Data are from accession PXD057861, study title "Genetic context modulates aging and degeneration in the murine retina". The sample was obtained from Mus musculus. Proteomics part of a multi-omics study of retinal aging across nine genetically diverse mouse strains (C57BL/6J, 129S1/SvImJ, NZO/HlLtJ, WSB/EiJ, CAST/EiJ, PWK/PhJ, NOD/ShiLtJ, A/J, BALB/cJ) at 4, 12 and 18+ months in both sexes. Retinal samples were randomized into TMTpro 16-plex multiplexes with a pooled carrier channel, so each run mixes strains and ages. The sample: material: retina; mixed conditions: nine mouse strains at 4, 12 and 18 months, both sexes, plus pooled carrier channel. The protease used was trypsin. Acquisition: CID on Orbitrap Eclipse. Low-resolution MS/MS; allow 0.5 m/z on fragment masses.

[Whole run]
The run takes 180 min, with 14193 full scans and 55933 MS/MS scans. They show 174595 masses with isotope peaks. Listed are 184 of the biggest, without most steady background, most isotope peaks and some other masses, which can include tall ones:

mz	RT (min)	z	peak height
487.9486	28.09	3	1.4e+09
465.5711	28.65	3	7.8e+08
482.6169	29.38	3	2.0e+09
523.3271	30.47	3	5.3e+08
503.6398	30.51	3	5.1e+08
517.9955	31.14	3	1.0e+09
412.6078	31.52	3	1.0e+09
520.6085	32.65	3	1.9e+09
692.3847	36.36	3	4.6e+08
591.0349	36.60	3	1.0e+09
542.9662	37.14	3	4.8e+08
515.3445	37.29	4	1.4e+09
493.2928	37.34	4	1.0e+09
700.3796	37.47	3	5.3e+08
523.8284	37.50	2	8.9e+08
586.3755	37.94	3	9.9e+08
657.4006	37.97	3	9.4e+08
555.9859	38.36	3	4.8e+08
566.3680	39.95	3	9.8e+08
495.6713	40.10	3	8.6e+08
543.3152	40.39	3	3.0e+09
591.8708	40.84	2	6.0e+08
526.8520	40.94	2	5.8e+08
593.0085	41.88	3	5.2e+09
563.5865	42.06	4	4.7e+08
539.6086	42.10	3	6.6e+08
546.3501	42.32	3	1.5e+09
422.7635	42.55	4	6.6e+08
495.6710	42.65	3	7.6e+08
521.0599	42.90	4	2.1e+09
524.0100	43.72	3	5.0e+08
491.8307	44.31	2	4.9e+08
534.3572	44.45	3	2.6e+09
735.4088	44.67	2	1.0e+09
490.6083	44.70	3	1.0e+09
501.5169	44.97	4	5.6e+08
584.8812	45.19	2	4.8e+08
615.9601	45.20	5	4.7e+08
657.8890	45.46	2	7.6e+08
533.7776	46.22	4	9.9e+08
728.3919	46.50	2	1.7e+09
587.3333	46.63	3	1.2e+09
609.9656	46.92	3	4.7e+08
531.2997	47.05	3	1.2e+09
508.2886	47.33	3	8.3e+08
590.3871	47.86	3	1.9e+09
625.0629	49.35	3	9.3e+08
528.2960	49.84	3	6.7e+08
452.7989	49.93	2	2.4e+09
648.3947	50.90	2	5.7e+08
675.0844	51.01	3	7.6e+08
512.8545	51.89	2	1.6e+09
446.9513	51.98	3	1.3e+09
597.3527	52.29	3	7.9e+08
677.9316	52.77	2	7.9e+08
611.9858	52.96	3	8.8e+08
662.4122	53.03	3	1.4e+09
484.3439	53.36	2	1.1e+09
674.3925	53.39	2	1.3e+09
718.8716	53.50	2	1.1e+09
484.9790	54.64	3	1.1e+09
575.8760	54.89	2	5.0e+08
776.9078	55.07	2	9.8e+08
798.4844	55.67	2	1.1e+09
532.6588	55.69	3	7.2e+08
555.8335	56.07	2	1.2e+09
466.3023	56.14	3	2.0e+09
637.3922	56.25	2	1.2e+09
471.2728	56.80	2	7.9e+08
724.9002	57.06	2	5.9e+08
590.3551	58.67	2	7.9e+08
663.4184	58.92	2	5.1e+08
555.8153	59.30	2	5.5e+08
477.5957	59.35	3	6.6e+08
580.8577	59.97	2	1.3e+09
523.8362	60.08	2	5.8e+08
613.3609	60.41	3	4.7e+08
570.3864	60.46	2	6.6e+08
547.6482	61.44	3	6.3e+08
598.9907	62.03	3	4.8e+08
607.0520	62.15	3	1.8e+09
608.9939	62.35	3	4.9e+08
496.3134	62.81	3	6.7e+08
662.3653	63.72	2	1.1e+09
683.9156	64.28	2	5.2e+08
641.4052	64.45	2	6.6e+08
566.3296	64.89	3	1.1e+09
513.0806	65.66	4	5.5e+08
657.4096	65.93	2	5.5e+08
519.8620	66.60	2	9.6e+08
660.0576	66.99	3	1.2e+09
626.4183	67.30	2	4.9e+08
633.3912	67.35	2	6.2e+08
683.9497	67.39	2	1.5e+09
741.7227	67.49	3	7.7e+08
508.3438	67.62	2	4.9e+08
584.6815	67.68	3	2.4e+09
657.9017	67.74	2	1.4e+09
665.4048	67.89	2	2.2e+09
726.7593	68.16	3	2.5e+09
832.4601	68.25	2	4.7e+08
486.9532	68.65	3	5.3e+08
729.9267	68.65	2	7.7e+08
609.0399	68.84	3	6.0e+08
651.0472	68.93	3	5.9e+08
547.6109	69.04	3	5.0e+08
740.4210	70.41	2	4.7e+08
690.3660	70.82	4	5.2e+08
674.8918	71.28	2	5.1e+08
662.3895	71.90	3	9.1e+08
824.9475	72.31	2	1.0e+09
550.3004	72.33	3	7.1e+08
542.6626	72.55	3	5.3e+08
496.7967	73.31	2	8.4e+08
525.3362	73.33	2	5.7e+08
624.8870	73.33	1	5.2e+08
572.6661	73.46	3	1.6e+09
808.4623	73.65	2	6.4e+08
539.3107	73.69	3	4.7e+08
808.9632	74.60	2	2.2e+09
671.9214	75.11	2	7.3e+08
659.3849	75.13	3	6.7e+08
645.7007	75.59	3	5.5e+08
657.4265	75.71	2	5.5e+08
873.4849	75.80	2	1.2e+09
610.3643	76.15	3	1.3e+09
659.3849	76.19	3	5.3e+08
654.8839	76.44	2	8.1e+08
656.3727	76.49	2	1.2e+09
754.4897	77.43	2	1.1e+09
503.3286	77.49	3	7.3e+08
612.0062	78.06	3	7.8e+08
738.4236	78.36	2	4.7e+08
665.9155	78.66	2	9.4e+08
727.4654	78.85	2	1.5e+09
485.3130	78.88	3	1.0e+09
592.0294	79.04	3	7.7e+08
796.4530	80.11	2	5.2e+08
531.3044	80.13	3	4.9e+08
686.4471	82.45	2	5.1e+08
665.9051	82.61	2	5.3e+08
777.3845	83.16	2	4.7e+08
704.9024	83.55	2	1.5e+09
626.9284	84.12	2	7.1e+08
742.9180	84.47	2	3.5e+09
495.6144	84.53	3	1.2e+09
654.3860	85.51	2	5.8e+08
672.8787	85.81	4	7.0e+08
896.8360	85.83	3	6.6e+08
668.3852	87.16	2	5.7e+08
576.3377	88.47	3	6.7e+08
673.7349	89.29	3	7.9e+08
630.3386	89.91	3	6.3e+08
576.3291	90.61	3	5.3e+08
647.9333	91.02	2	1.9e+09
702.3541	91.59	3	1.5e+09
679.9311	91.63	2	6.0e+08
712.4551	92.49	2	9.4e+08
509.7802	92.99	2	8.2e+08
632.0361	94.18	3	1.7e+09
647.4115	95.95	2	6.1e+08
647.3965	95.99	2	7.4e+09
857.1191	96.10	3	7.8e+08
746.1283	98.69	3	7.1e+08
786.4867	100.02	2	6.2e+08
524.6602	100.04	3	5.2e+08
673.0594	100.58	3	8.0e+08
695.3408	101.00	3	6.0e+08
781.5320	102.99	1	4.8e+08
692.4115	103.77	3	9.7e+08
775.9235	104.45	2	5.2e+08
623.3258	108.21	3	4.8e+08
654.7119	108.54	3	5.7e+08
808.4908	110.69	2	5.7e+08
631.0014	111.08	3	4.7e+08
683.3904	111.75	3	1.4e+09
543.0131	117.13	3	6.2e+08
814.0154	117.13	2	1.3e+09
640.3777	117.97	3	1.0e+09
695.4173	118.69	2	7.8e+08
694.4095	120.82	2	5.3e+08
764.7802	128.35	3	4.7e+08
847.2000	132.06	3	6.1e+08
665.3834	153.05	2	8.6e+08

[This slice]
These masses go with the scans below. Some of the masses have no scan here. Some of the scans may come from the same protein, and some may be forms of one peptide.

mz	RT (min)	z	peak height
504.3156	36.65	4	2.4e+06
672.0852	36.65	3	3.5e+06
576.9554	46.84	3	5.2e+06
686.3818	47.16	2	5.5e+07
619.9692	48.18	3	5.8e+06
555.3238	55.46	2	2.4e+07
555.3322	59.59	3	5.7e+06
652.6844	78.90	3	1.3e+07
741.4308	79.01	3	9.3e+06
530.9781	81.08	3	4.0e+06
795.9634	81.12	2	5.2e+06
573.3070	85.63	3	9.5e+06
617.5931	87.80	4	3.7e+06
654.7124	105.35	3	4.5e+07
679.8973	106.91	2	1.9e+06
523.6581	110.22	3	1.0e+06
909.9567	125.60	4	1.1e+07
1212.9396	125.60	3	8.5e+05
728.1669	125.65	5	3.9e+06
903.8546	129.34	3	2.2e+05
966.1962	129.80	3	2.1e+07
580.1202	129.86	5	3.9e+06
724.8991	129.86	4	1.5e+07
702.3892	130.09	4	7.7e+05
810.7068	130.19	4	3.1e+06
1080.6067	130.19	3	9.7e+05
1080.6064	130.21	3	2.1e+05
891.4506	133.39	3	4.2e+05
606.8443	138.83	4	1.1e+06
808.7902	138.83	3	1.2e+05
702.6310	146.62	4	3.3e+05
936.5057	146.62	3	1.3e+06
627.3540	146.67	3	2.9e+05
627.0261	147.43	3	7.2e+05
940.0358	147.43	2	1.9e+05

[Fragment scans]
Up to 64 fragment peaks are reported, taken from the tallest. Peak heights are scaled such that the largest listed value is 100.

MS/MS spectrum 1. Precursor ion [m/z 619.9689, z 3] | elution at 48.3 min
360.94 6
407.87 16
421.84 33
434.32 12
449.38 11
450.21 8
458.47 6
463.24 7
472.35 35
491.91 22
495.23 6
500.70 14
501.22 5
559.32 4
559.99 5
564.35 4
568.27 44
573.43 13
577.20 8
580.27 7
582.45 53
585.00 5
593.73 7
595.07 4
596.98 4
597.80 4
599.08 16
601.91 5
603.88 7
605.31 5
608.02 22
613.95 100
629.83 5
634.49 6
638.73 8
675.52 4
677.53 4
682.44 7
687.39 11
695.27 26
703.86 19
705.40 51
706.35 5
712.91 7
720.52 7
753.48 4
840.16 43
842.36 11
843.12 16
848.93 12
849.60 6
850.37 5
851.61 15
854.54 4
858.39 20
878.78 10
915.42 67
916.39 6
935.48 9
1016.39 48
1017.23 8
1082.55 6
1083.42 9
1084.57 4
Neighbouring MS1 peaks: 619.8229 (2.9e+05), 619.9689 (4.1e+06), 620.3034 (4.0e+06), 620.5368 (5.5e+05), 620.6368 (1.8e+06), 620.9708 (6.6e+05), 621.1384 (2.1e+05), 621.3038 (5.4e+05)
ID: [TMTpro]-ELSAHTGYLSC[Carbamidomethyl]C[Carbamidomethyl]R
ID confidence: 99%
Identified fragments: {"421.84": "b5^2+", "434.32": "b1", "449.38": "y7-H2O^2+", "472.35": "b6^2+", "491.91": "b7-H2O^2+", "495.23": "y3", "500.70": "b7^2+", "568.27": "y9-H2O^2+", "573.43": "b8-H2O^2+", "577.20": "y9^2+", "582.45": "b8^2+", "613.95": "prec-H2O^3+", "634.49": "b3", "682.44": "b10^2+", "687.39": "b4-H2O", "695.27": "y5", "703.86": "y12-H2O^2+", "705.40": "b4", "706.35": "b4 13C", "712.91": "y12^2+", "842.36": "b12^2+ or b5", "858.39": "y6", "915.42": "y7", "916.39": "y7 13C", "1016.39": "y8", "1017.23": "y8 13C"}

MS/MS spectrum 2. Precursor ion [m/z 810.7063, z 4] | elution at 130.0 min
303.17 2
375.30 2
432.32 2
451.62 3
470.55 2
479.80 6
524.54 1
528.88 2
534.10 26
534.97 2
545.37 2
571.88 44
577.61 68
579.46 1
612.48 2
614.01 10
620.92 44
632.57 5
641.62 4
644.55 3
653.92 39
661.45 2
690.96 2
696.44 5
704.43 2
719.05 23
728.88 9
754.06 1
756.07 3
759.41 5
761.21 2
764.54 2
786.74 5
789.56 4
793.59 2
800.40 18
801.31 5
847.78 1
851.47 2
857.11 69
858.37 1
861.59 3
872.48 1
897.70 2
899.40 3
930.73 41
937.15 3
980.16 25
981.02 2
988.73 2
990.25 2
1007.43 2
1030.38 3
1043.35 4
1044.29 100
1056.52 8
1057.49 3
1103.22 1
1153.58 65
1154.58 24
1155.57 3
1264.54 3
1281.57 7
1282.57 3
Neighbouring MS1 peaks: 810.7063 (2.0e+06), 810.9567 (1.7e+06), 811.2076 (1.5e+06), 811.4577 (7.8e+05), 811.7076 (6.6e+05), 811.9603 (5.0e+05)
ID: [TMTpro]-K[TMTpro]TDLC[Carbamidomethyl]PIYIFVQPPSLDVLEQR
ID confidence: 99%
Identified fragments: {"432.32": "y3", "528.88": "y9^2+", "534.10": "b4^2+", "545.37": "y4", "577.61": "y10^2+", "614.01": "b5^2+", "641.62": "y11^2+", "719.05": "b7^2+", "759.41": "y6", "764.54": "y13^2+", "800.40": "b8^2+", "857.11": "b9^2+", "930.73": "b10^2+", "980.16": "b11^2+", "1044.29": "b12^2+", "1056.52": "y9", "1057.49": "y9 13C", "1153.58": "y10", "1154.58": "y10 13C", "1281.57": "y11", "1282.57": "y11 13C"}

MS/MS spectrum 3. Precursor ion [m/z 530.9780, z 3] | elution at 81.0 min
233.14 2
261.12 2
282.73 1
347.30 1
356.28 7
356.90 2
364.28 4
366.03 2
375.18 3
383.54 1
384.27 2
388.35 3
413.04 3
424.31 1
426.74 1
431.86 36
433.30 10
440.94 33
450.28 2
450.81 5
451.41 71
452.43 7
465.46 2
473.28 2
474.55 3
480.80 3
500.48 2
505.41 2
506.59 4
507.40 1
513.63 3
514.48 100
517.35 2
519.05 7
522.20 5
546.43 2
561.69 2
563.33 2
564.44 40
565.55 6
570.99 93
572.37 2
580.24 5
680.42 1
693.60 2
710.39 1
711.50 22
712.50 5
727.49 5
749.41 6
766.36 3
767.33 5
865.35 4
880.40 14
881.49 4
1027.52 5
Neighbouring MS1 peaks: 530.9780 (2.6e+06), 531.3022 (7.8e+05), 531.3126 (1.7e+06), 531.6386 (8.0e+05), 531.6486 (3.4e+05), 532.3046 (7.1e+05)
ID: [TMTpro]-C[Carbamidomethyl]AGSSLFLK[TMTpro]
ID confidence: 99%
Identified fragments: {"356.28": "y3^2+", "375.18": "b5-H2O^2+", "413.04": "y4^2+", "431.86": "b6-H2O^2+", "433.30": "y1-H2O", "440.94": "b6^2+", "451.41": "y1", "452.43": "y1 13C", "505.41": "b7-H2O^2+", "514.48": "b7^2+", "564.44": "y2", "565.55": "y2 13C", "570.99": "b8^2+", "711.50": "y3", "712.50": "y3 13C", "749.41": "b5-H2O", "767.33": "b5", "880.40": "b6", "881.49": "b6 13C", "1027.52": "b7"}

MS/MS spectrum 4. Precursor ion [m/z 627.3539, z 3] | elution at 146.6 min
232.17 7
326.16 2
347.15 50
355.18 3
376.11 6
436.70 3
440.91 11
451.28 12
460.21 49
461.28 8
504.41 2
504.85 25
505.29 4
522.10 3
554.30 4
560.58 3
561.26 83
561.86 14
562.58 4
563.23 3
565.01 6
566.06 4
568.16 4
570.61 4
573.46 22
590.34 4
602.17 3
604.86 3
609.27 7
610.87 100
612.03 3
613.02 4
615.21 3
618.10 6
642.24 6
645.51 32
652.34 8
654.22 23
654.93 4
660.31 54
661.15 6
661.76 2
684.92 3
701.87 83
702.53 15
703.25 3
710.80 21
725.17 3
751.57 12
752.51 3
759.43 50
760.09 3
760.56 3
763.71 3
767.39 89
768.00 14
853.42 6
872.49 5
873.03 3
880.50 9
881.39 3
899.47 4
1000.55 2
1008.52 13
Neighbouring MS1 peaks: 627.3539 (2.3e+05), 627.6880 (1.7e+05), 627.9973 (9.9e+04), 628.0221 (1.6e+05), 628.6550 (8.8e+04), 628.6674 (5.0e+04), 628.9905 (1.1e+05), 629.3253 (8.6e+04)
ID: [TMTpro]-FAEVEQLVSLLN[Deamidated]GR
ID confidence: 98%
Identified fragments: {"232.17": "y2", "347.15": "y3", "440.91": "b5^2+", "460.21": "y4", "461.28": "y4 13C", "504.85": "b6^2+", "505.29": "b2-H2O", "561.26": "b7^2+", "573.46": "y5", "610.87": "b8^2+", "645.51": "b9-H2O^2+", "652.34": "b3", "654.22": "b9^2+", "660.31": "y6", "661.15": "y6 13C", "701.87": "b10-H2O^2+", "710.80": "b10^2+", "751.57": "b4", "752.51": "b4 13C", "759.43": "y7", "767.39": "b11^2+", "853.42": "b13^2+", "872.49": "y8", "880.50": "b5", "881.39": "b5 13C", "1000.55": "y9", "1008.52": "b6"}

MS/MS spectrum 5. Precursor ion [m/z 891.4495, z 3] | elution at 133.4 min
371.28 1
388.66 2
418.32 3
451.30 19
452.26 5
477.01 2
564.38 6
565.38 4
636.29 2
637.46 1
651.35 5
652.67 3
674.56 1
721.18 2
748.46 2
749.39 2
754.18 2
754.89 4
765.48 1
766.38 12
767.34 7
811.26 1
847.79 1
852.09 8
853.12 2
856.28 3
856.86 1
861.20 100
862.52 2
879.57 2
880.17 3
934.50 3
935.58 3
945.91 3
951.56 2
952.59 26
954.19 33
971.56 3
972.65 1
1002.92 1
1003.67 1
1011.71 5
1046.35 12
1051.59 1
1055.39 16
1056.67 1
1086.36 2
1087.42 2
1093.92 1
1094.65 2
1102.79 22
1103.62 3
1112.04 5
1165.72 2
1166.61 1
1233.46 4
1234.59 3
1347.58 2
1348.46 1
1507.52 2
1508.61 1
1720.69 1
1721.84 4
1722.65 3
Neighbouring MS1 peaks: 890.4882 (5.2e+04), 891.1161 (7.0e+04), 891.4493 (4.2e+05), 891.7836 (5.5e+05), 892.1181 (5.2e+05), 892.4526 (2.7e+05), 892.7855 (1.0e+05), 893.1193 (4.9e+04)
ID: [TMTpro]-LFAGYDDFNC[Carbamidomethyl]NVWDSLK[TMTpro]
ID confidence: 99%
Identified fragments: {"418.32": "b1", "451.30": "y1", "452.26": "y1 13C", "477.01": "y5^2+", "564.38": "y2", "651.35": "y3", "766.38": "y4", "767.34": "y4 13C", "856.28": "b5", "861.20": "b12^2+", "934.50": "y5-H2O", "935.58": "y5-NH3", "952.59": "y5", "954.19": "b13^2+", "971.56": "b6", "972.65": "b6 13C", "1011.71": "b14^2+", "1055.39": "b15^2+", "1102.79": "b16-H2O^2+", "1165.72": "y7", "1166.61": "y7 13C", "1233.46": "b8", "1234.59": "b8 13C", "1347.58": "b9", "1348.46": "b9 13C"}

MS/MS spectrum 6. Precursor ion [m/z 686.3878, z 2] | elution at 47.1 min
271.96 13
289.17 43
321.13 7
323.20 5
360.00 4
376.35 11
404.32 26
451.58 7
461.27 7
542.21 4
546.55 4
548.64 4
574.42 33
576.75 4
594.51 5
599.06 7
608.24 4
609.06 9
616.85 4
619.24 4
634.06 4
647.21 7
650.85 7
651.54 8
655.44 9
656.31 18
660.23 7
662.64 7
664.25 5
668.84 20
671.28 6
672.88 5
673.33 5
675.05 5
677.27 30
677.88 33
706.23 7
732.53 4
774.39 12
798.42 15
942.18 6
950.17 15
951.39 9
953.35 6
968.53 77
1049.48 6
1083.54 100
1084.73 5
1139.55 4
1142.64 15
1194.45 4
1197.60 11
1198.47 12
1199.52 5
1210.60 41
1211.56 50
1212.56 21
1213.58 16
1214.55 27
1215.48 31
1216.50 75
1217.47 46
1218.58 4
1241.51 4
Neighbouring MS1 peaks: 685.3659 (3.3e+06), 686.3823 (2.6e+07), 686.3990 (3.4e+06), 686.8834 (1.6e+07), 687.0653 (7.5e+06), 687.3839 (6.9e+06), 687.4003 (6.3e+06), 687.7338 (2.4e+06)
ID: [TMTpro]-VGILSGHDNR
ID confidence: 99%
Identified fragments: {"289.17": "y2", "376.35": "a1", "404.32": "b1", "461.27": "b2", "546.55": "a3", "574.42": "b3", "677.88": "prec-H2O^2+", "774.39": "b5", "798.42": "y7", "968.53": "y9", "1083.54": "b8", "1084.73": "b8 13C", "1197.60": "b9"}

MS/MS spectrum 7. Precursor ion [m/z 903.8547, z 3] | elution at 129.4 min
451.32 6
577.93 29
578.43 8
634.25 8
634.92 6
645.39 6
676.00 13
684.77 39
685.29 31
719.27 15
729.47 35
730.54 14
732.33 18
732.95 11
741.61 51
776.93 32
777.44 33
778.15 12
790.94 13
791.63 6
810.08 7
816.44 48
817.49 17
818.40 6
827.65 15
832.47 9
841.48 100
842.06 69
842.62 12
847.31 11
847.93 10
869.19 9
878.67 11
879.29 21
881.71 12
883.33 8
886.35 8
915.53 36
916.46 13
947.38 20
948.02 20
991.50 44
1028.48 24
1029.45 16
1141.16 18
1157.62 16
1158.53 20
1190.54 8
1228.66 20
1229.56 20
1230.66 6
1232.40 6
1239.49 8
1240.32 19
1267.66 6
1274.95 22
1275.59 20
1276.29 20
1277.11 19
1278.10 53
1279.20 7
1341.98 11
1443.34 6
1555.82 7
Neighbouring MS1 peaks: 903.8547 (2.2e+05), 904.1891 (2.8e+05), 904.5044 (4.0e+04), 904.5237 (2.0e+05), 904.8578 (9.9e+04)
ID: [TMTpro]-K[TMTpro]AC[Carbamidomethyl]ADITLAELVSGLEVVGR
ID confidence: 99%
Identified fragments: {"577.93": "b5^2+", "684.77": "b7^2+", "729.47": "y7", "730.54": "y7 13C", "741.61": "b8^2+", "777.44": "b9^2+", "791.63": "b2-NH3", "816.44": "y8", "817.49": "y8 13C", "832.47": "b10-H2O^2+", "841.48": "b10^2+", "915.53": "y9", "916.46": "y9 13C", "947.38": "b12^2+", "991.50": "b13^2+", "1028.48": "y10", "1029.45": "y10 13C", "1157.62": "y11", "1228.66": "y12", "1267.66": "b6", "1555.82": "y15"}

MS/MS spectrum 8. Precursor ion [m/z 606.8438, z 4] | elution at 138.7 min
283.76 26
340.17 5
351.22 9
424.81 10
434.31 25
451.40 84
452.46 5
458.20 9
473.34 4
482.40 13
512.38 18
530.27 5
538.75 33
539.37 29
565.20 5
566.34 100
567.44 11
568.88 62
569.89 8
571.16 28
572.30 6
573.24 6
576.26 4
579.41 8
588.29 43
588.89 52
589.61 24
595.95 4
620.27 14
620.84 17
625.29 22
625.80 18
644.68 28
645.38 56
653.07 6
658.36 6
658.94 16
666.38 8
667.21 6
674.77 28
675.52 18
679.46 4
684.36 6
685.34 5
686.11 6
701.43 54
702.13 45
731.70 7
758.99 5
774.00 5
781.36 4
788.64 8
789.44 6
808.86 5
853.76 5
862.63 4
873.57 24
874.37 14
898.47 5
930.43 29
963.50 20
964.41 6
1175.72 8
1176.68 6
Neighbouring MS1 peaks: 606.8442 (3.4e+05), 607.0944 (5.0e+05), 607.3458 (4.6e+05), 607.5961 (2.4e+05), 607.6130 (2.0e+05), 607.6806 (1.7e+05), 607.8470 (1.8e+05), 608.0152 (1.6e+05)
ID: [TMTpro]-EPGLFDLVIINDDLDK[TMTpro]
ID confidence: 99%
Identified fragments: {"283.76": "y2^2+", "351.22": "b4^2+", "424.81": "b5^2+", "434.31": "b1", "451.40": "y1", "452.46": "y1 13C", "482.40": "b6^2+", "512.38": "y6^2+", "566.34": "y2", "567.44": "y2 13C", "568.88": "y7^2+", "579.41": "b8-H2O^2+", "588.29": "b3 or b8^2+", "625.29": "y8^2+", "645.38": "b9^2+", "674.77": "y9^2+", "679.46": "y3", "701.43": "b4 or b10^2+", "731.70": "y10^2+", "862.63": "y12^2+", "873.57": "b13^2+", "930.43": "b14^2+", "963.50": "b6", "964.41": "b6 13C", "1175.72": "b8", "1176.68": "b8 13C"}

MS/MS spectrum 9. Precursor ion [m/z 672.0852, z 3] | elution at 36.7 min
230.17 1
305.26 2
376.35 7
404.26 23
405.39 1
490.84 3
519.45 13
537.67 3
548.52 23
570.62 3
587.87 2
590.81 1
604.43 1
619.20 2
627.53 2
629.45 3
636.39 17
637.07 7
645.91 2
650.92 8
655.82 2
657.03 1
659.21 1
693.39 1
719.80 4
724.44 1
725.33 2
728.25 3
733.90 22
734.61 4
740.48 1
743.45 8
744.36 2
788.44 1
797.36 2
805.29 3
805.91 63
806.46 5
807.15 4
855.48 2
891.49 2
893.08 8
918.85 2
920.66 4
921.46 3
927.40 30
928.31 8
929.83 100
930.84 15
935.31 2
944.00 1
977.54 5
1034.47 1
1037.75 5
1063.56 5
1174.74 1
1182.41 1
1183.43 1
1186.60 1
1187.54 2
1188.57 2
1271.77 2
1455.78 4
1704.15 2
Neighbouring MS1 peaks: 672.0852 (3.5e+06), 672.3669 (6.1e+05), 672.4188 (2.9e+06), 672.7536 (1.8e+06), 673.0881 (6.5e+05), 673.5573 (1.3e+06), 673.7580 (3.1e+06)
ID: [TMTpro]-VPQNPHGK[TMTpro]PK[TMTpro]
ID confidence: 99%
Identified fragments: {"376.35": "a1", "404.26": "b1", "405.39": "b1 13C", "490.84": "y3^2+", "519.45": "y4^2+", "537.67": "y9^3+", "548.52": "y2", "627.53": "y6-H2O^2+", "629.45": "b3", "636.39": "y6^2+", "733.90": "b8^2+", "743.45": "b4", "744.36": "b4 13C", "805.91": "y9^2+", "977.54": "b6", "1037.75": "y4", "1174.74": "y5", "1271.77": "y6"}

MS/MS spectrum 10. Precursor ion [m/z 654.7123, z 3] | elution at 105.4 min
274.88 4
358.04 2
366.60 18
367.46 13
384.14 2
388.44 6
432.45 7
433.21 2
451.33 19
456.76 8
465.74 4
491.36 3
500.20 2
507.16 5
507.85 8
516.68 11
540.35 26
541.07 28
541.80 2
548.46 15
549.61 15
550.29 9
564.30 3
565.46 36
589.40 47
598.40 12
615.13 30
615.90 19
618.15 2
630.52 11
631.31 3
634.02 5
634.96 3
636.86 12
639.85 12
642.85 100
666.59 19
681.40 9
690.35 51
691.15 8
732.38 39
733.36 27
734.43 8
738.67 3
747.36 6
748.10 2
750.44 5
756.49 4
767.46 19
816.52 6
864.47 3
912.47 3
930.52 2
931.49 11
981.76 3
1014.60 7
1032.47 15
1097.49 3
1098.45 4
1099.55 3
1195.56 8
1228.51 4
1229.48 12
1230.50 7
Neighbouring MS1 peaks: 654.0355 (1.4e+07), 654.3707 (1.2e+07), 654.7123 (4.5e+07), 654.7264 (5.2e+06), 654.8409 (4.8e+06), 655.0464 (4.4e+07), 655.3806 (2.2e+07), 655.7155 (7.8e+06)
ID: [TMTpro]-LIVWDTYTTNK[TMTpro]
ID confidence: 99%
Identified fragments: {"451.33": "y1", "465.74": "y5^2+", "516.68": "y6^2+ or b6^2+", "548.46": "y2-NH3", "565.46": "y2", "589.40": "b7-H2O^2+", "598.40": "b7^2+", "630.52": "b3", "639.85": "b8-H2O^2+", "666.59": "y3", "690.35": "b9-H2O^2+", "750.44": "y4-NH3", "756.49": "b10^2+", "767.46": "y4", "816.52": "b4", "930.52": "y5", "931.49": "b5", "1032.47": "b6", "1195.56": "b7"}

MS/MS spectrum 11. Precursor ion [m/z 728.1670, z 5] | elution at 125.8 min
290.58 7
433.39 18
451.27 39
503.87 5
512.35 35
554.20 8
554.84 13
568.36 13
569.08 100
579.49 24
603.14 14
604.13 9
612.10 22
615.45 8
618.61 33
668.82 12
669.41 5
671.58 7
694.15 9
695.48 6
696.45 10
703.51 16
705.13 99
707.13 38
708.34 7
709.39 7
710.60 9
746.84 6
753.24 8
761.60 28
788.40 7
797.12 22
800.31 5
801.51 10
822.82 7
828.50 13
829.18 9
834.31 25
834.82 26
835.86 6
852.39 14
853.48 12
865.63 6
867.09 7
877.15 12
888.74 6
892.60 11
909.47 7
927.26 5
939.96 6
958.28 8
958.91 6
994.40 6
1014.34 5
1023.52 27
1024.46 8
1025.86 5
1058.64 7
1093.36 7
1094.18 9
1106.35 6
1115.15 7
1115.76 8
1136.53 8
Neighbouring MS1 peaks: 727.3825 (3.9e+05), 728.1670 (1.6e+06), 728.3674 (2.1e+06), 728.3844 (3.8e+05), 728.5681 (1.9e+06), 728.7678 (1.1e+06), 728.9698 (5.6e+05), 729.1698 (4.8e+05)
ID: [TMTpro]-FLDDNNIVTSSGDTTC[Carbamidomethyl]ALWDIETGQQK[TMTpro]
ID confidence: 99%
Identified fragments: {"433.39": "y5^2+ or y1-H2O", "451.27": "y1", "512.35": "b6^2+", "569.08": "b7^2+", "579.49": "y2", "612.10": "y8^2+", "618.61": "b8^2+", "705.13": "y9^2+", "707.13": "y3", "761.60": "y10^2+", "797.12": "y11^2+", "865.63": "y5", "877.15": "y12^2+", "892.60": "b14^2+", "909.47": "b5", "994.40": "y6", "1023.52": "b6", "1024.46": "b6 13C", "1058.64": "b17^2+", "1115.15": "b18^2+", "1136.53": "b7"}

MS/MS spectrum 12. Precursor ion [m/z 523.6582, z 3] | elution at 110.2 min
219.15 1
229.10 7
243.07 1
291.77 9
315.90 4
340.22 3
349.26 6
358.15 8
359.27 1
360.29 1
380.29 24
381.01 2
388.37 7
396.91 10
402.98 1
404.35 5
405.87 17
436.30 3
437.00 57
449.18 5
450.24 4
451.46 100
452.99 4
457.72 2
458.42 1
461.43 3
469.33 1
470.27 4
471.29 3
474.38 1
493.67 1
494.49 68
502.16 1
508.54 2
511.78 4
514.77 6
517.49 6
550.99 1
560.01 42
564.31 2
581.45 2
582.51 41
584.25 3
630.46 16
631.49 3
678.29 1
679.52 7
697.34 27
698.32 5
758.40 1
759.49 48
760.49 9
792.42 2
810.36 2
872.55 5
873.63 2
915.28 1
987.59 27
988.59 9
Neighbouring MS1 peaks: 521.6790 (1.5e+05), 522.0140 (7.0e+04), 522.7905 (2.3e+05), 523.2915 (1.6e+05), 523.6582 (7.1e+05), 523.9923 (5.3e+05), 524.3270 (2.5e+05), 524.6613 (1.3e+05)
ID: [TMTpro]-VLLELDMK[TMTpro]
ID confidence: 99%
Identified fragments: {"291.77": "y2^2+", "349.26": "y3^2+", "380.29": "b4^2+", "396.91": "y4-H2O^2+", "404.35": "b1", "405.87": "y4^2+", "437.00": "b5^2+", "451.46": "y1", "470.27": "y5^2+", "494.49": "b6^2+", "517.49": "b2", "560.01": "b7^2+", "582.51": "y2", "630.46": "b3", "631.49": "b3 13C", "679.52": "y3-H2O", "697.34": "y3", "698.32": "y3 13C", "759.49": "b4", "760.49": "b4 13C", "872.55": "b5", "873.63": "b5 13C", "987.59": "b6", "988.59": "b6 13C"}

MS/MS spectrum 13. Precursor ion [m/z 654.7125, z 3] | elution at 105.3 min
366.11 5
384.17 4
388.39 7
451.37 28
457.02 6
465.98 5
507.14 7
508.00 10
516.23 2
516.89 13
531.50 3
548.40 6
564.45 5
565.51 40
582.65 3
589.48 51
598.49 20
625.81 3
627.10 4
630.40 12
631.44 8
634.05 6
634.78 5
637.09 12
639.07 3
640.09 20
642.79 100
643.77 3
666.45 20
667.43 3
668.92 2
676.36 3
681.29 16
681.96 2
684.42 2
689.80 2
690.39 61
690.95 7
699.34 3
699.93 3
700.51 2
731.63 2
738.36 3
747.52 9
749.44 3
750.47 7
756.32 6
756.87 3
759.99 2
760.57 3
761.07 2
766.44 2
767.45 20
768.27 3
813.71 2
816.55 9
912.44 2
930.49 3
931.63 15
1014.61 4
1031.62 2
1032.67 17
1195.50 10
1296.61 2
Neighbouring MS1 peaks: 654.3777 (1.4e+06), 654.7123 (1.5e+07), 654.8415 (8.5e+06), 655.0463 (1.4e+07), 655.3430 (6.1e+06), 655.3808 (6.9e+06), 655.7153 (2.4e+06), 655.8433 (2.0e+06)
Same precursor as scan 10 and at about the same time. Recurring here: that scan's b6, b7^2+, y1, y2, y3, y4, y5 and y5^2+.
ID: [TMTpro]-LIVWDTYTTNK[TMTpro]
ID confidence: 99%
Identified fragments: {"451.37": "y1", "465.98": "y5^2+", "508.00": "b6-H2O^2+ or y6-NH3^2+", "531.50": "b2", "548.40": "y2-NH3", "565.51": "y2", "589.48": "b7-H2O^2+", "598.49": "b7^2+", "630.40": "b3", "640.09": "b8-H2O^2+", "666.45": "y3", "667.43": "y3 13C", "690.39": "b9-H2O^2+", "699.34": "b9^2+", "747.52": "b10-H2O^2+", "749.44": "y4-H2O", "750.47": "y4-NH3", "767.45": "y4", "768.27": "y4 13C", "816.55": "b4", "930.49": "y5", "931.63": "b5", "1031.62": "y6", "1032.67": "b6"}

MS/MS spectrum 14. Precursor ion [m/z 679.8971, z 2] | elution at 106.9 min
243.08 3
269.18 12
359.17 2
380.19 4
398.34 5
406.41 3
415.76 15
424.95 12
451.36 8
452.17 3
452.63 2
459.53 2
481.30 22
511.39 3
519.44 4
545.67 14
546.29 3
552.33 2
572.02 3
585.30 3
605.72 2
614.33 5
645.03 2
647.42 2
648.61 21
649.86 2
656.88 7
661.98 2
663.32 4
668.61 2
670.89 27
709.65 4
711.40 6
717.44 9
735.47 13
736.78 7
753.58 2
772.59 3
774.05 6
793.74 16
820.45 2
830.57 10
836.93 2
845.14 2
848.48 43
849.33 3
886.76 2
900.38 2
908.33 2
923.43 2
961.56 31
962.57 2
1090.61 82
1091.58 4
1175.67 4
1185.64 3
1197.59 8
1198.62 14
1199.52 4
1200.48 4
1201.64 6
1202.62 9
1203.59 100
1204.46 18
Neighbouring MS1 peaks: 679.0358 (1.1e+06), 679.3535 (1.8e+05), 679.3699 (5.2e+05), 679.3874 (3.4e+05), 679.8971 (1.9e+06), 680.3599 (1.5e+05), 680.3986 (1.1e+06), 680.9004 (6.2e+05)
ID: [TMTpro]-TLESLIELH
ID confidence: 99%
Identified fragments: {"269.18": "y2", "380.19": "y3-H2O", "511.39": "y4", "519.44": "b2", "670.89": "prec-H2O^2+", "711.40": "y6", "717.44": "b4-H2O", "735.47": "b4", "820.45": "a5", "830.57": "b5-H2O", "848.48": "b5", "849.33": "b5 13C", "961.56": "b6", "962.57": "b6 13C", "1090.61": "b7", "1091.58": "b7 13C", "1175.67": "a8", "1185.64": "b8-H2O", "1203.59": "b8", "1204.46": "b8 13C"}

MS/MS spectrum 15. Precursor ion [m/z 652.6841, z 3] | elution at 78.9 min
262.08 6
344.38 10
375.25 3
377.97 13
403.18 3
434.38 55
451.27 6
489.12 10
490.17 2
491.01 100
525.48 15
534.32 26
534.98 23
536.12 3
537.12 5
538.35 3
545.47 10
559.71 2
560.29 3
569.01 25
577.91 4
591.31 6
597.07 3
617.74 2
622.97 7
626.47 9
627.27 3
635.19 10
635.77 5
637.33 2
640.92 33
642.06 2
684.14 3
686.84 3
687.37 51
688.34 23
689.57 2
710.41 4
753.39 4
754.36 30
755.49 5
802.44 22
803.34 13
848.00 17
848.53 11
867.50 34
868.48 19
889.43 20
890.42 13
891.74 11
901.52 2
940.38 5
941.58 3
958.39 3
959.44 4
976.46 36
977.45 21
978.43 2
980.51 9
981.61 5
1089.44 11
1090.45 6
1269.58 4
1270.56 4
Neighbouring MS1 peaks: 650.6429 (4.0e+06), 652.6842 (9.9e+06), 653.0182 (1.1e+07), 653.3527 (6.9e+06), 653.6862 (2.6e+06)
ID: [TMTpro]-TANYLISSDPTNLSR
ID confidence: 99%
Identified fragments: {"262.08": "y2", "344.38": "y6^2+", "375.25": "y3", "377.97": "b4^2+", "434.38": "b5^2+", "489.12": "y9^2+ or y4", "491.01": "b6^2+", "525.48": "b7-H2O^2+", "534.32": "b7^2+", "545.47": "y10^2+", "569.01": "b8-H2O^2+", "577.91": "b8^2+", "591.31": "b3", "626.47": "b9-H2O^2+", "635.19": "b9^2+", "687.37": "y6", "688.34": "y6 13C", "754.36": "b4", "755.49": "b4 13C", "802.44": "y7", "803.34": "y7 13C", "848.00": "b13^2+", "867.50": "b5", "868.48": "b5 13C", "889.43": "y8", "890.42": "y8 13C", "891.74": "b14^2+", "959.44": "y9-NH3", "976.46": "y9", "977.45": "y9 13C", "980.51": "b6", "981.61": "b6 13C", "1089.44": "y10", "1090.45": "y10 13C", "1269.58": "b9", "1270.56": "b9 13C"}

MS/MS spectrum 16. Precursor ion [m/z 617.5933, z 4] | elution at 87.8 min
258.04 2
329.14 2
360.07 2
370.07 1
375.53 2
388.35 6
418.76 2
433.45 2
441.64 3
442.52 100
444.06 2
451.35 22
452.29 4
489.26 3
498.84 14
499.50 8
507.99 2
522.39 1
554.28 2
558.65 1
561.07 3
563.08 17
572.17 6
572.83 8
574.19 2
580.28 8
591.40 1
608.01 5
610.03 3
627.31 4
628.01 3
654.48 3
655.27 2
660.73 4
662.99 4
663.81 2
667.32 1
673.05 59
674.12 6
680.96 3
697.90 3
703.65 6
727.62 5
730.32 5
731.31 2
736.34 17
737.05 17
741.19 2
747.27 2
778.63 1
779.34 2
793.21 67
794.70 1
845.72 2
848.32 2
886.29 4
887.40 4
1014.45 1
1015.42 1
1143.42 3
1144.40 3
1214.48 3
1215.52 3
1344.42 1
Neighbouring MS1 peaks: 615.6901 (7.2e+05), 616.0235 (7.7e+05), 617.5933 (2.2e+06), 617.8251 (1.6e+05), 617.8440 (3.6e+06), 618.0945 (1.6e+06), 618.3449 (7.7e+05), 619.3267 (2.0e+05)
ID: [Acetyl]-GEMEQLRQEAEQLK[TMTpro]K[TMTpro]
ID confidence: 99%
Identified fragments: {"360.07": "b3", "442.52": "y2^2+", "451.35": "y1", "452.29": "y1 13C", "489.26": "b4", "498.84": "b8-H2O^2+ or y3^2+", "563.08": "y4^2+", "572.17": "b9^2+", "608.01": "b10^2+", "662.99": "y6^2+", "730.32": "b6", "731.31": "b6 13C", "736.34": "b12^2+", "793.21": "b13^2+", "886.29": "b7", "1014.45": "b8", "1143.42": "b9", "1144.40": "b9 13C", "1214.48": "b10", "1215.52": "b10 13C"}

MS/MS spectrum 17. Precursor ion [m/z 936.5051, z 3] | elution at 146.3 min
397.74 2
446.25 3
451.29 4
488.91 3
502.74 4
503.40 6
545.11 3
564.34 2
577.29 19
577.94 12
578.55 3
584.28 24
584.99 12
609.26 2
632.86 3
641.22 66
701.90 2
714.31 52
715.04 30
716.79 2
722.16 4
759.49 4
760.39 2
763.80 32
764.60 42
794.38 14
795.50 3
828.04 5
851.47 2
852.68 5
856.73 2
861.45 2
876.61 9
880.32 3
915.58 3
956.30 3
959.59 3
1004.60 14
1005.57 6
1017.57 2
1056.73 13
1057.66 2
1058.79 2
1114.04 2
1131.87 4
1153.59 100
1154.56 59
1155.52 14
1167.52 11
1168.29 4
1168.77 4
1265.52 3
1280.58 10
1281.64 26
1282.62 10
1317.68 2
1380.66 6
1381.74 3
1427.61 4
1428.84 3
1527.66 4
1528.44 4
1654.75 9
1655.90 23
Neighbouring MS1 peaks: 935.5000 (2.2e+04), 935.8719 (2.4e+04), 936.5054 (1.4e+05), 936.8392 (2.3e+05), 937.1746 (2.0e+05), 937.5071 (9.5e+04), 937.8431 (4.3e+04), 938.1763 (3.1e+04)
Compared with scan 2, the neutral mass is about 432.30 Da lighter. The peaks in common include that scan's y6, y10, y10^2+, y11, y11^2+ and y13^2+. Moved by the same mass, divided by the ion's charge: scan 2's b8^2+ to 584.28 (b7^2+ here), b10^2+ to 714.31 (b9^2+ here), b11^2+ to 763.80 (b10^2+ here), b12^2+ to 828.04 (b11^2+ here).
ID: [TMTpro]-TDLC[Carbamidomethyl]PIYIFVQPPSLDVLEQR
ID confidence: 99%
Identified fragments: {"577.29": "y10^2+", "584.28": "b7^2+", "641.22": "y11^2+", "714.31": "b9^2+", "759.49": "y6", "760.39": "y6 13C", "763.80": "b10^2+", "764.60": "y13^2+", "794.38": "b4", "795.50": "b4 13C", "828.04": "b11^2+", "876.61": "b12^2+", "1004.60": "b6", "1005.57": "b6 13C", "1153.59": "y10", "1154.56": "y10 13C", "1167.52": "b7", "1280.58": "b8", "1281.64": "y11", "1282.62": "y11 13C", "1380.66": "y12", "1381.74": "y12 13C", "1427.61": "b9", "1527.66": "y13", "1654.75": "b11"}

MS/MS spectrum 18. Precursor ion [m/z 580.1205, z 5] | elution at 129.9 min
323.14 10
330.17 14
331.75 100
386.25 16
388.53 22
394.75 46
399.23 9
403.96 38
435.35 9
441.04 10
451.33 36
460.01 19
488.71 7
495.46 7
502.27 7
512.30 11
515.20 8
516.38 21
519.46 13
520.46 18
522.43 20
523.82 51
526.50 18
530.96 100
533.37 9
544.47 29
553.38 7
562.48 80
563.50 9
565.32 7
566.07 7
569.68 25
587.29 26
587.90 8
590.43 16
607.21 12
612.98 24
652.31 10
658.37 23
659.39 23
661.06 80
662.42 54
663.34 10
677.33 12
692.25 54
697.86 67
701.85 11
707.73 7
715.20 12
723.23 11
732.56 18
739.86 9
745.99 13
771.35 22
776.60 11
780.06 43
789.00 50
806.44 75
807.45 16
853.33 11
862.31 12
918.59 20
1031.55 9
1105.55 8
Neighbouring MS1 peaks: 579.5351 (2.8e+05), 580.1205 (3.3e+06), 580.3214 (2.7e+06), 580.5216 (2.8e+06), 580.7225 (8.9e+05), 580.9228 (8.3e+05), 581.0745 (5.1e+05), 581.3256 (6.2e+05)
ID: [TMTpro]-VEGSEPTTPFNLFIGNLNPNK[TMTpro]
ID confidence: 99%
Identified fragments: {"331.75": "y3^2+", "451.33": "y1", "502.27": "y6^2+", "515.20": "b2-H2O", "530.96": "y7^2+", "533.37": "b2", "553.38": "b8^2+", "562.48": "a3", "565.32": "y2", "590.43": "b3", "659.39": "b4-H2O", "661.06": "y9^2+", "662.42": "y3", "663.34": "y3 13C", "677.33": "b4", "732.56": "b11^2+", "776.60": "y4", "780.06": "b12-H2O^2+", "789.00": "b12^2+", "806.44": "b5", "807.45": "b5 13C", "862.31": "b13^2+", "1105.55": "b8"}

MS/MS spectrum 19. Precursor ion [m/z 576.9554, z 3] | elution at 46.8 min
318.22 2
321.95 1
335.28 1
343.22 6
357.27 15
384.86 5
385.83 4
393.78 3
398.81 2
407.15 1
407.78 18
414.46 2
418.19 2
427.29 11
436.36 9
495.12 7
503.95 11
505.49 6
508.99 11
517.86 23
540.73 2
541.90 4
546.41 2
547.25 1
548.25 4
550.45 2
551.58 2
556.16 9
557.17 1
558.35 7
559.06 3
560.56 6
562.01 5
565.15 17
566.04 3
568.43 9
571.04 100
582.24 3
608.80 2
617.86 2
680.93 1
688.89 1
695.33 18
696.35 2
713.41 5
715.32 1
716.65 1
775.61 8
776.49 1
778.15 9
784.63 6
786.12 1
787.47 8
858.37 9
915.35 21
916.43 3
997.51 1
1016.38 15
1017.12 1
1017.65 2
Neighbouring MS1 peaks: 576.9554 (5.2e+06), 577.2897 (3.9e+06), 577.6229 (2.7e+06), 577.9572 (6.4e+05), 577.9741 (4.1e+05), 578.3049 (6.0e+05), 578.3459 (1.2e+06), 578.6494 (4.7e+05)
Against scan 1, this peptide measures about 129.04 Da lighter. Shared peaks include scan 1's y3, y5, y6, y7 and y8. Shifted by that mass, divided by the ion's charge: that scan's b5^2+ to 357.27 (b4^2+ here), b6^2+ to 407.78 (b5^2+ here), b7^2+ to 436.36 (b6^2+ here), b8^2+ to 517.86 (b7^2+ here).
ID: [TMTpro]-LSAHTGYLSC[Carbamidomethyl]C[Carbamidomethyl]R
ID confidence: 99%
Identified fragments: {"357.27": "b4^2+", "407.78": "b5^2+", "427.29": "b6-H2O^2+", "436.36": "b6^2+", "495.12": "y3", "508.99": "y8^2+ or b7-H2O^2+", "517.86": "b7^2+", "558.35": "b3-H2O", "565.15": "y4-NH3", "566.04": "y4-NH3 13C", "568.43": "y9-H2O^2+", "571.04": "prec-H2O^3+", "582.24": "y4", "608.80": "b9-H2O^2+", "695.33": "y5", "696.35": "y5 13C", "713.41": "b4", "778.15": "b11^2+", "858.37": "y6", "915.35": "y7", "916.43": "y7 13C", "1016.38": "y8"}

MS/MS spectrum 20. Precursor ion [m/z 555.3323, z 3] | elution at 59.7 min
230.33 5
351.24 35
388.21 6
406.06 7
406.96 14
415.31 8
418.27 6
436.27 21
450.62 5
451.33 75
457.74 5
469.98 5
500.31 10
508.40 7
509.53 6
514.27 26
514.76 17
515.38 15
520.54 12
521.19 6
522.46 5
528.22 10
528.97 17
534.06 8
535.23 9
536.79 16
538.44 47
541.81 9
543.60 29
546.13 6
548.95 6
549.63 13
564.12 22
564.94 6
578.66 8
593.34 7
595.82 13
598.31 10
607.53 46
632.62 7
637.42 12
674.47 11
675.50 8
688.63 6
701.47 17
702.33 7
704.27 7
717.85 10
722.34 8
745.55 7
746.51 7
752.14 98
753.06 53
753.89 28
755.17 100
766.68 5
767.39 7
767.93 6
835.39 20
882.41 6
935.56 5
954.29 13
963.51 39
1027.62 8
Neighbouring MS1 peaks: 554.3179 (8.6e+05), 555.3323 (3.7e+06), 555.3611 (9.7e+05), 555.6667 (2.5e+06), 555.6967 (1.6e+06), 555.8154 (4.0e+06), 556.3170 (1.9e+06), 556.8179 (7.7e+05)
ID: [TMTpro]-C[Carbamidomethyl]IGSIQHLK[TMTpro]
ID confidence: 98%
Identified fragments: {"351.24": "y3^2+", "415.31": "y4^2+", "418.27": "b5^2+", "451.33": "y1", "541.81": "b7-H2O^2+", "549.63": "prec-H2O^3+", "598.31": "b8-H2O^2+", "607.53": "b8^2+", "701.47": "y3", "702.33": "y3 13C", "722.34": "b4", "835.39": "b5", "963.51": "b6"}

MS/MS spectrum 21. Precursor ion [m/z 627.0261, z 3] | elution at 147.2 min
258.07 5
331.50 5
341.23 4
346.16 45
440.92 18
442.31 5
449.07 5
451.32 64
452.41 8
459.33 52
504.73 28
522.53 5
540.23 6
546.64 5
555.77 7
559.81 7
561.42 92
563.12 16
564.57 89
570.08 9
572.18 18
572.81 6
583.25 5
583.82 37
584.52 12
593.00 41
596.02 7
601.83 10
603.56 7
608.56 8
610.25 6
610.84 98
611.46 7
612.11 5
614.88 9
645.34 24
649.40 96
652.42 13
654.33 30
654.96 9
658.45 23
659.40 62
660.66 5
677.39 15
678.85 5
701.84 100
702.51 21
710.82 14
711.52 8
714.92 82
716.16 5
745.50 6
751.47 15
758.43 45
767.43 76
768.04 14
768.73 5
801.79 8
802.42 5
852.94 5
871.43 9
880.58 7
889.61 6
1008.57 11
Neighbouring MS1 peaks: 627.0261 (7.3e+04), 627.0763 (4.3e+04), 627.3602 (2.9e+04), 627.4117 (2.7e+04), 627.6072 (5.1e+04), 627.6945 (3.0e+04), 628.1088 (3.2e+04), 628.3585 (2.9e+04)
Compared with scan 4, this peptide measures about 0.98 Da lighter. Shared peaks include scan 4's b6, b6^2+, b7^2+, b8^2+, b9^2+, b10^2+, b11^2+ and b13^2+.
ID: [TMTpro]-FAEVEQLVSLLNGR
ID confidence: 99%
Identified fragments: {"346.16": "y3", "440.92": "b5^2+", "442.31": "y4-NH3", "459.33": "y4", "504.73": "b6^2+", "555.77": "y10-H2O^2+", "561.42": "b7^2+", "564.57": "y10^2+", "601.83": "b8-H2O^2+", "610.84": "b8^2+", "645.34": "b9-H2O^2+", "652.42": "b3", "654.33": "b9^2+", "659.40": "y6", "678.85": "y12^2+", "701.84": "b10-H2O^2+", "710.82": "b10^2+", "751.47": "b4", "758.43": "y7", "767.43": "b11^2+", "852.94": "b13^2+", "871.43": "y8", "880.58": "b5", "1008.57": "b6"}

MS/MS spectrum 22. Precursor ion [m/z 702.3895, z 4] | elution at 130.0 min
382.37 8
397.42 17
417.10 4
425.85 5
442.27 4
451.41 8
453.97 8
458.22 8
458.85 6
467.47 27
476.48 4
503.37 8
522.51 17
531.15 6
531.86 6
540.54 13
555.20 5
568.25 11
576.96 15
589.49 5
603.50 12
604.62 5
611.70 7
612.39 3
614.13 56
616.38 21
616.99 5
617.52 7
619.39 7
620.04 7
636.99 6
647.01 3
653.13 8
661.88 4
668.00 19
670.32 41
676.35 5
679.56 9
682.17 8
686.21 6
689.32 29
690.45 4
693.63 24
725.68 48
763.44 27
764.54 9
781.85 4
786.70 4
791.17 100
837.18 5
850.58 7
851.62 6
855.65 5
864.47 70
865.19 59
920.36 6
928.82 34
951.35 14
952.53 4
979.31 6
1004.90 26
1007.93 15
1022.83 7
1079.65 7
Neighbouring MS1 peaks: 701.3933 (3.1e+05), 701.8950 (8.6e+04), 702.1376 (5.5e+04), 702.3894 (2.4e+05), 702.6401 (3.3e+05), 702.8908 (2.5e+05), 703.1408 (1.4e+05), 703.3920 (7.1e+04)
ID: [TMTpro]-VVLFSTQFMDEADILADRK[TMTpro]
ID confidence: 90%
Lower-ranked matches: [TMTpro]-VIVFSTQFMDEADILADRK[TMTpro], probability 5%
Identified fragments for the leading candidate: {"397.42": "y4^2+", "451.41": "y1", "503.37": "b2", "540.54": "b7^2+", "576.96": "y12^3+", "603.50": "y8^2+", "616.38": "b3", "668.00": "y9^2+", "670.32": "b9-H2O^2+", "679.56": "b9^2+", "725.68": "y10^2+", "763.44": "b4", "764.54": "b4 13C", "791.17": "y11^2+", "850.58": "b5", "864.47": "y12^2+", "928.82": "y13^2+", "951.35": "b6 or b14^2+", "1007.93": "b15^2+", "1079.65": "b7"}

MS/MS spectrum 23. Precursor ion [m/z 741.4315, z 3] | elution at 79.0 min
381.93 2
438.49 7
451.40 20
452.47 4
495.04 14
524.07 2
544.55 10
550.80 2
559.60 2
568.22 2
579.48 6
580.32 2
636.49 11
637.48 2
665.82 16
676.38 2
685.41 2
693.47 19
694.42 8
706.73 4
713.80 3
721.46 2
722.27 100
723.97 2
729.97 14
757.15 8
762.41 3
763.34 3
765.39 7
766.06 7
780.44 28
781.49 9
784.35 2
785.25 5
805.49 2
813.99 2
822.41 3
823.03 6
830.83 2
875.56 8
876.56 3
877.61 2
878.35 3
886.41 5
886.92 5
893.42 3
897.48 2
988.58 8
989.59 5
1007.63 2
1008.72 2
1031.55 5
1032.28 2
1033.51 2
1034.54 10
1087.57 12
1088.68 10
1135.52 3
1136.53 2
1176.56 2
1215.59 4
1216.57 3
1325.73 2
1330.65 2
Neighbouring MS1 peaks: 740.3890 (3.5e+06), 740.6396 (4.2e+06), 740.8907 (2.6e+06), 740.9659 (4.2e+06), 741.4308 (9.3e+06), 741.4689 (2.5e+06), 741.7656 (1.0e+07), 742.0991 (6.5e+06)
ID: [TMTpro]-NTQNILVQNLSGGQK[TMTpro]
ID confidence: 99%
Identified fragments: {"451.40": "y1", "452.47": "y1 13C", "495.04": "b6^2+", "544.55": "b7^2+", "579.48": "y2", "580.32": "y2 13C", "636.49": "y3", "637.48": "y3 13C", "693.47": "y4", "694.42": "y4 13C", "722.27": "b10^2+", "762.41": "b4", "765.39": "b11^2+", "780.44": "y5", "781.49": "y5 13C", "822.41": "b13^2+", "875.56": "b5", "988.58": "b6", "1007.63": "y7", "1008.72": "y7 13C", "1087.57": "b7", "1088.68": "b7 13C"}

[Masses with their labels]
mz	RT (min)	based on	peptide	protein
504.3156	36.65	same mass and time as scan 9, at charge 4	[TMTpro]-VPQNPHGK[TMTpro]PK[TMTpro]	Ncl
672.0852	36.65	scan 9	[TMTpro]-VPQNPHGK[TMTpro]PK[TMTpro]	Ncl
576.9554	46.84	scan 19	[TMTpro]-LSAHTGYLSC[Carbamidomethyl]C[Carbamidomethyl]R	Gnb3
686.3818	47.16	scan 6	[TMTpro]-VGILSGHDNR	Gnb3
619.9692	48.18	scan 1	[TMTpro]-ELSAHTGYLSC[Carbamidomethyl]C[Carbamidomethyl]R	Gnb3
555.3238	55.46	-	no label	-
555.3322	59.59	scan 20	[TMTpro]-C[Carbamidomethyl]IGSIQHLK[TMTpro]	Abca8a (or a close relative)
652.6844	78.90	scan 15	[TMTpro]-TANYLISSDPTNLSR	Tulp1
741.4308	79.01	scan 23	[TMTpro]-NTQNILVQNLSGGQK[TMTpro]	Abca8a
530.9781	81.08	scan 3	[TMTpro]-C[Carbamidomethyl]AGSSLFLK[TMTpro]	Abca8a (or a close relative)
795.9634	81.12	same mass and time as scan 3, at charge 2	[TMTpro]-C[Carbamidomethyl]AGSSLFLK[TMTpro]	Abca8a (or a close relative)
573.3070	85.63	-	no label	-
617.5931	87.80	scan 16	[Acetyl]-GEMEQLRQEAEQLK[TMTpro]K[TMTpro]	Gnb3
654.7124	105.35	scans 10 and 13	[TMTpro]-LIVWDTYTTNK[TMTpro]	Gnb3
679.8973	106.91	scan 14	[TMTpro]-TLESLIELH	Tulp1
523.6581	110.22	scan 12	[TMTpro]-VLLELDMK[TMTpro]	Abca8a
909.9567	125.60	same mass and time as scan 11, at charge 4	[TMTpro]-FLDDNNIVTSSGDTTC[Carbamidomethyl]ALWDIETGQQK[TMTpro]	Gnb3
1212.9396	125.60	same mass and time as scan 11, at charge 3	[TMTpro]-FLDDNNIVTSSGDTTC[Carbamidomethyl]ALWDIETGQQK[TMTpro]	Gnb3
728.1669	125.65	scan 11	[TMTpro]-FLDDNNIVTSSGDTTC[Carbamidomethyl]ALWDIETGQQK[TMTpro]	Gnb3
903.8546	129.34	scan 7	[TMTpro]-K[TMTpro]AC[Carbamidomethyl]ADITLAELVSGLEVVGR	Gnb3
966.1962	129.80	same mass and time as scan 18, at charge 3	[TMTpro]-VEGSEPTTPFNLFIGNLNPNK[TMTpro]	Ncl
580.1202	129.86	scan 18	[TMTpro]-VEGSEPTTPFNLFIGNLNPNK[TMTpro]	Ncl
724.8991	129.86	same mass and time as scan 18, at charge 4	[TMTpro]-VEGSEPTTPFNLFIGNLNPNK[TMTpro]	Ncl
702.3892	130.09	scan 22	[TMTpro]-VVLFSTQFMDEADILADRK[TMTpro]	Abca8a (or a close relative)
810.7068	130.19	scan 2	[TMTpro]-K[TMTpro]TDLC[Carbamidomethyl]PIYIFVQPPSLDVLEQR	Guk1
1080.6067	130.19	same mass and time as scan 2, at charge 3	[TMTpro]-K[TMTpro]TDLC[Carbamidomethyl]PIYIFVQPPSLDVLEQR	Guk1
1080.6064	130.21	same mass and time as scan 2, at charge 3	[TMTpro]-K[TMTpro]TDLC[Carbamidomethyl]PIYIFVQPPSLDVLEQR	Guk1
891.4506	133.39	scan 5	[TMTpro]-LFAGYDDFNC[Carbamidomethyl]NVWDSLK[TMTpro]	Gnb3
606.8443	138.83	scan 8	[TMTpro]-EPGLFDLVIINDDLDK[TMTpro]	Guk1
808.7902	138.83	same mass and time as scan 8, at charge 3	[TMTpro]-EPGLFDLVIINDDLDK[TMTpro]	Guk1
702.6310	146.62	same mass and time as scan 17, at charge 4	[TMTpro]-TDLC[Carbamidomethyl]PIYIFVQPPSLDVLEQR	Guk1
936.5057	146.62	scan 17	[TMTpro]-TDLC[Carbamidomethyl]PIYIFVQPPSLDVLEQR	Guk1
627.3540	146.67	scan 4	[TMTpro]-FAEVEQLVSLLN[Deamidated]GR	Abca8a
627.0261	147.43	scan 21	[TMTpro]-FAEVEQLVSLLNGR	Abca8a
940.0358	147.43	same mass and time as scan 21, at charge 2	[TMTpro]-FAEVEQLVSLLNGR	Abca8a

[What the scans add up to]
- Scans 1, 5, 6, 7, 10, 11, 13, 16 and 19: 8 peptides of Guanine nucleotide-binding protein G(I)/G(S)/G(T) subunit beta-3 (Gnb3, Q61011). These scans cover residues 2-16, 23-42, 79-89, 138-177, 285-301 and 305-314 of its 340 residues.
- Scans 2, 8 and 17: 3 peptides of Guanylate kinase (Guk1, Q64520). These scans cover residues 112-133 and 161-176 of its 198 residues.
- Scans 3, 4, 12, 20, 21, 22 and 23: 6 peptides of ABC-type organic anion transporter ABCA8A (Abca8a, Q8K442). These scans cover residues 598-620, 665-683, 693-701, 816-829 and 1497-1505 of its 1620 residues. 3 of the peptides could also come from a close relative.
- Scans 9 and 18: 2 peptides of Nucleolin (Ncl, P09405). These scans cover residues 300-320 and 515-524 of its 707 residues.
- Scans 14 and 15: 2 peptides of Tubby-related protein 1 (Tulp1, Q9Z273). These scans cover residues 348-362 and 455-463 of its 543 residues.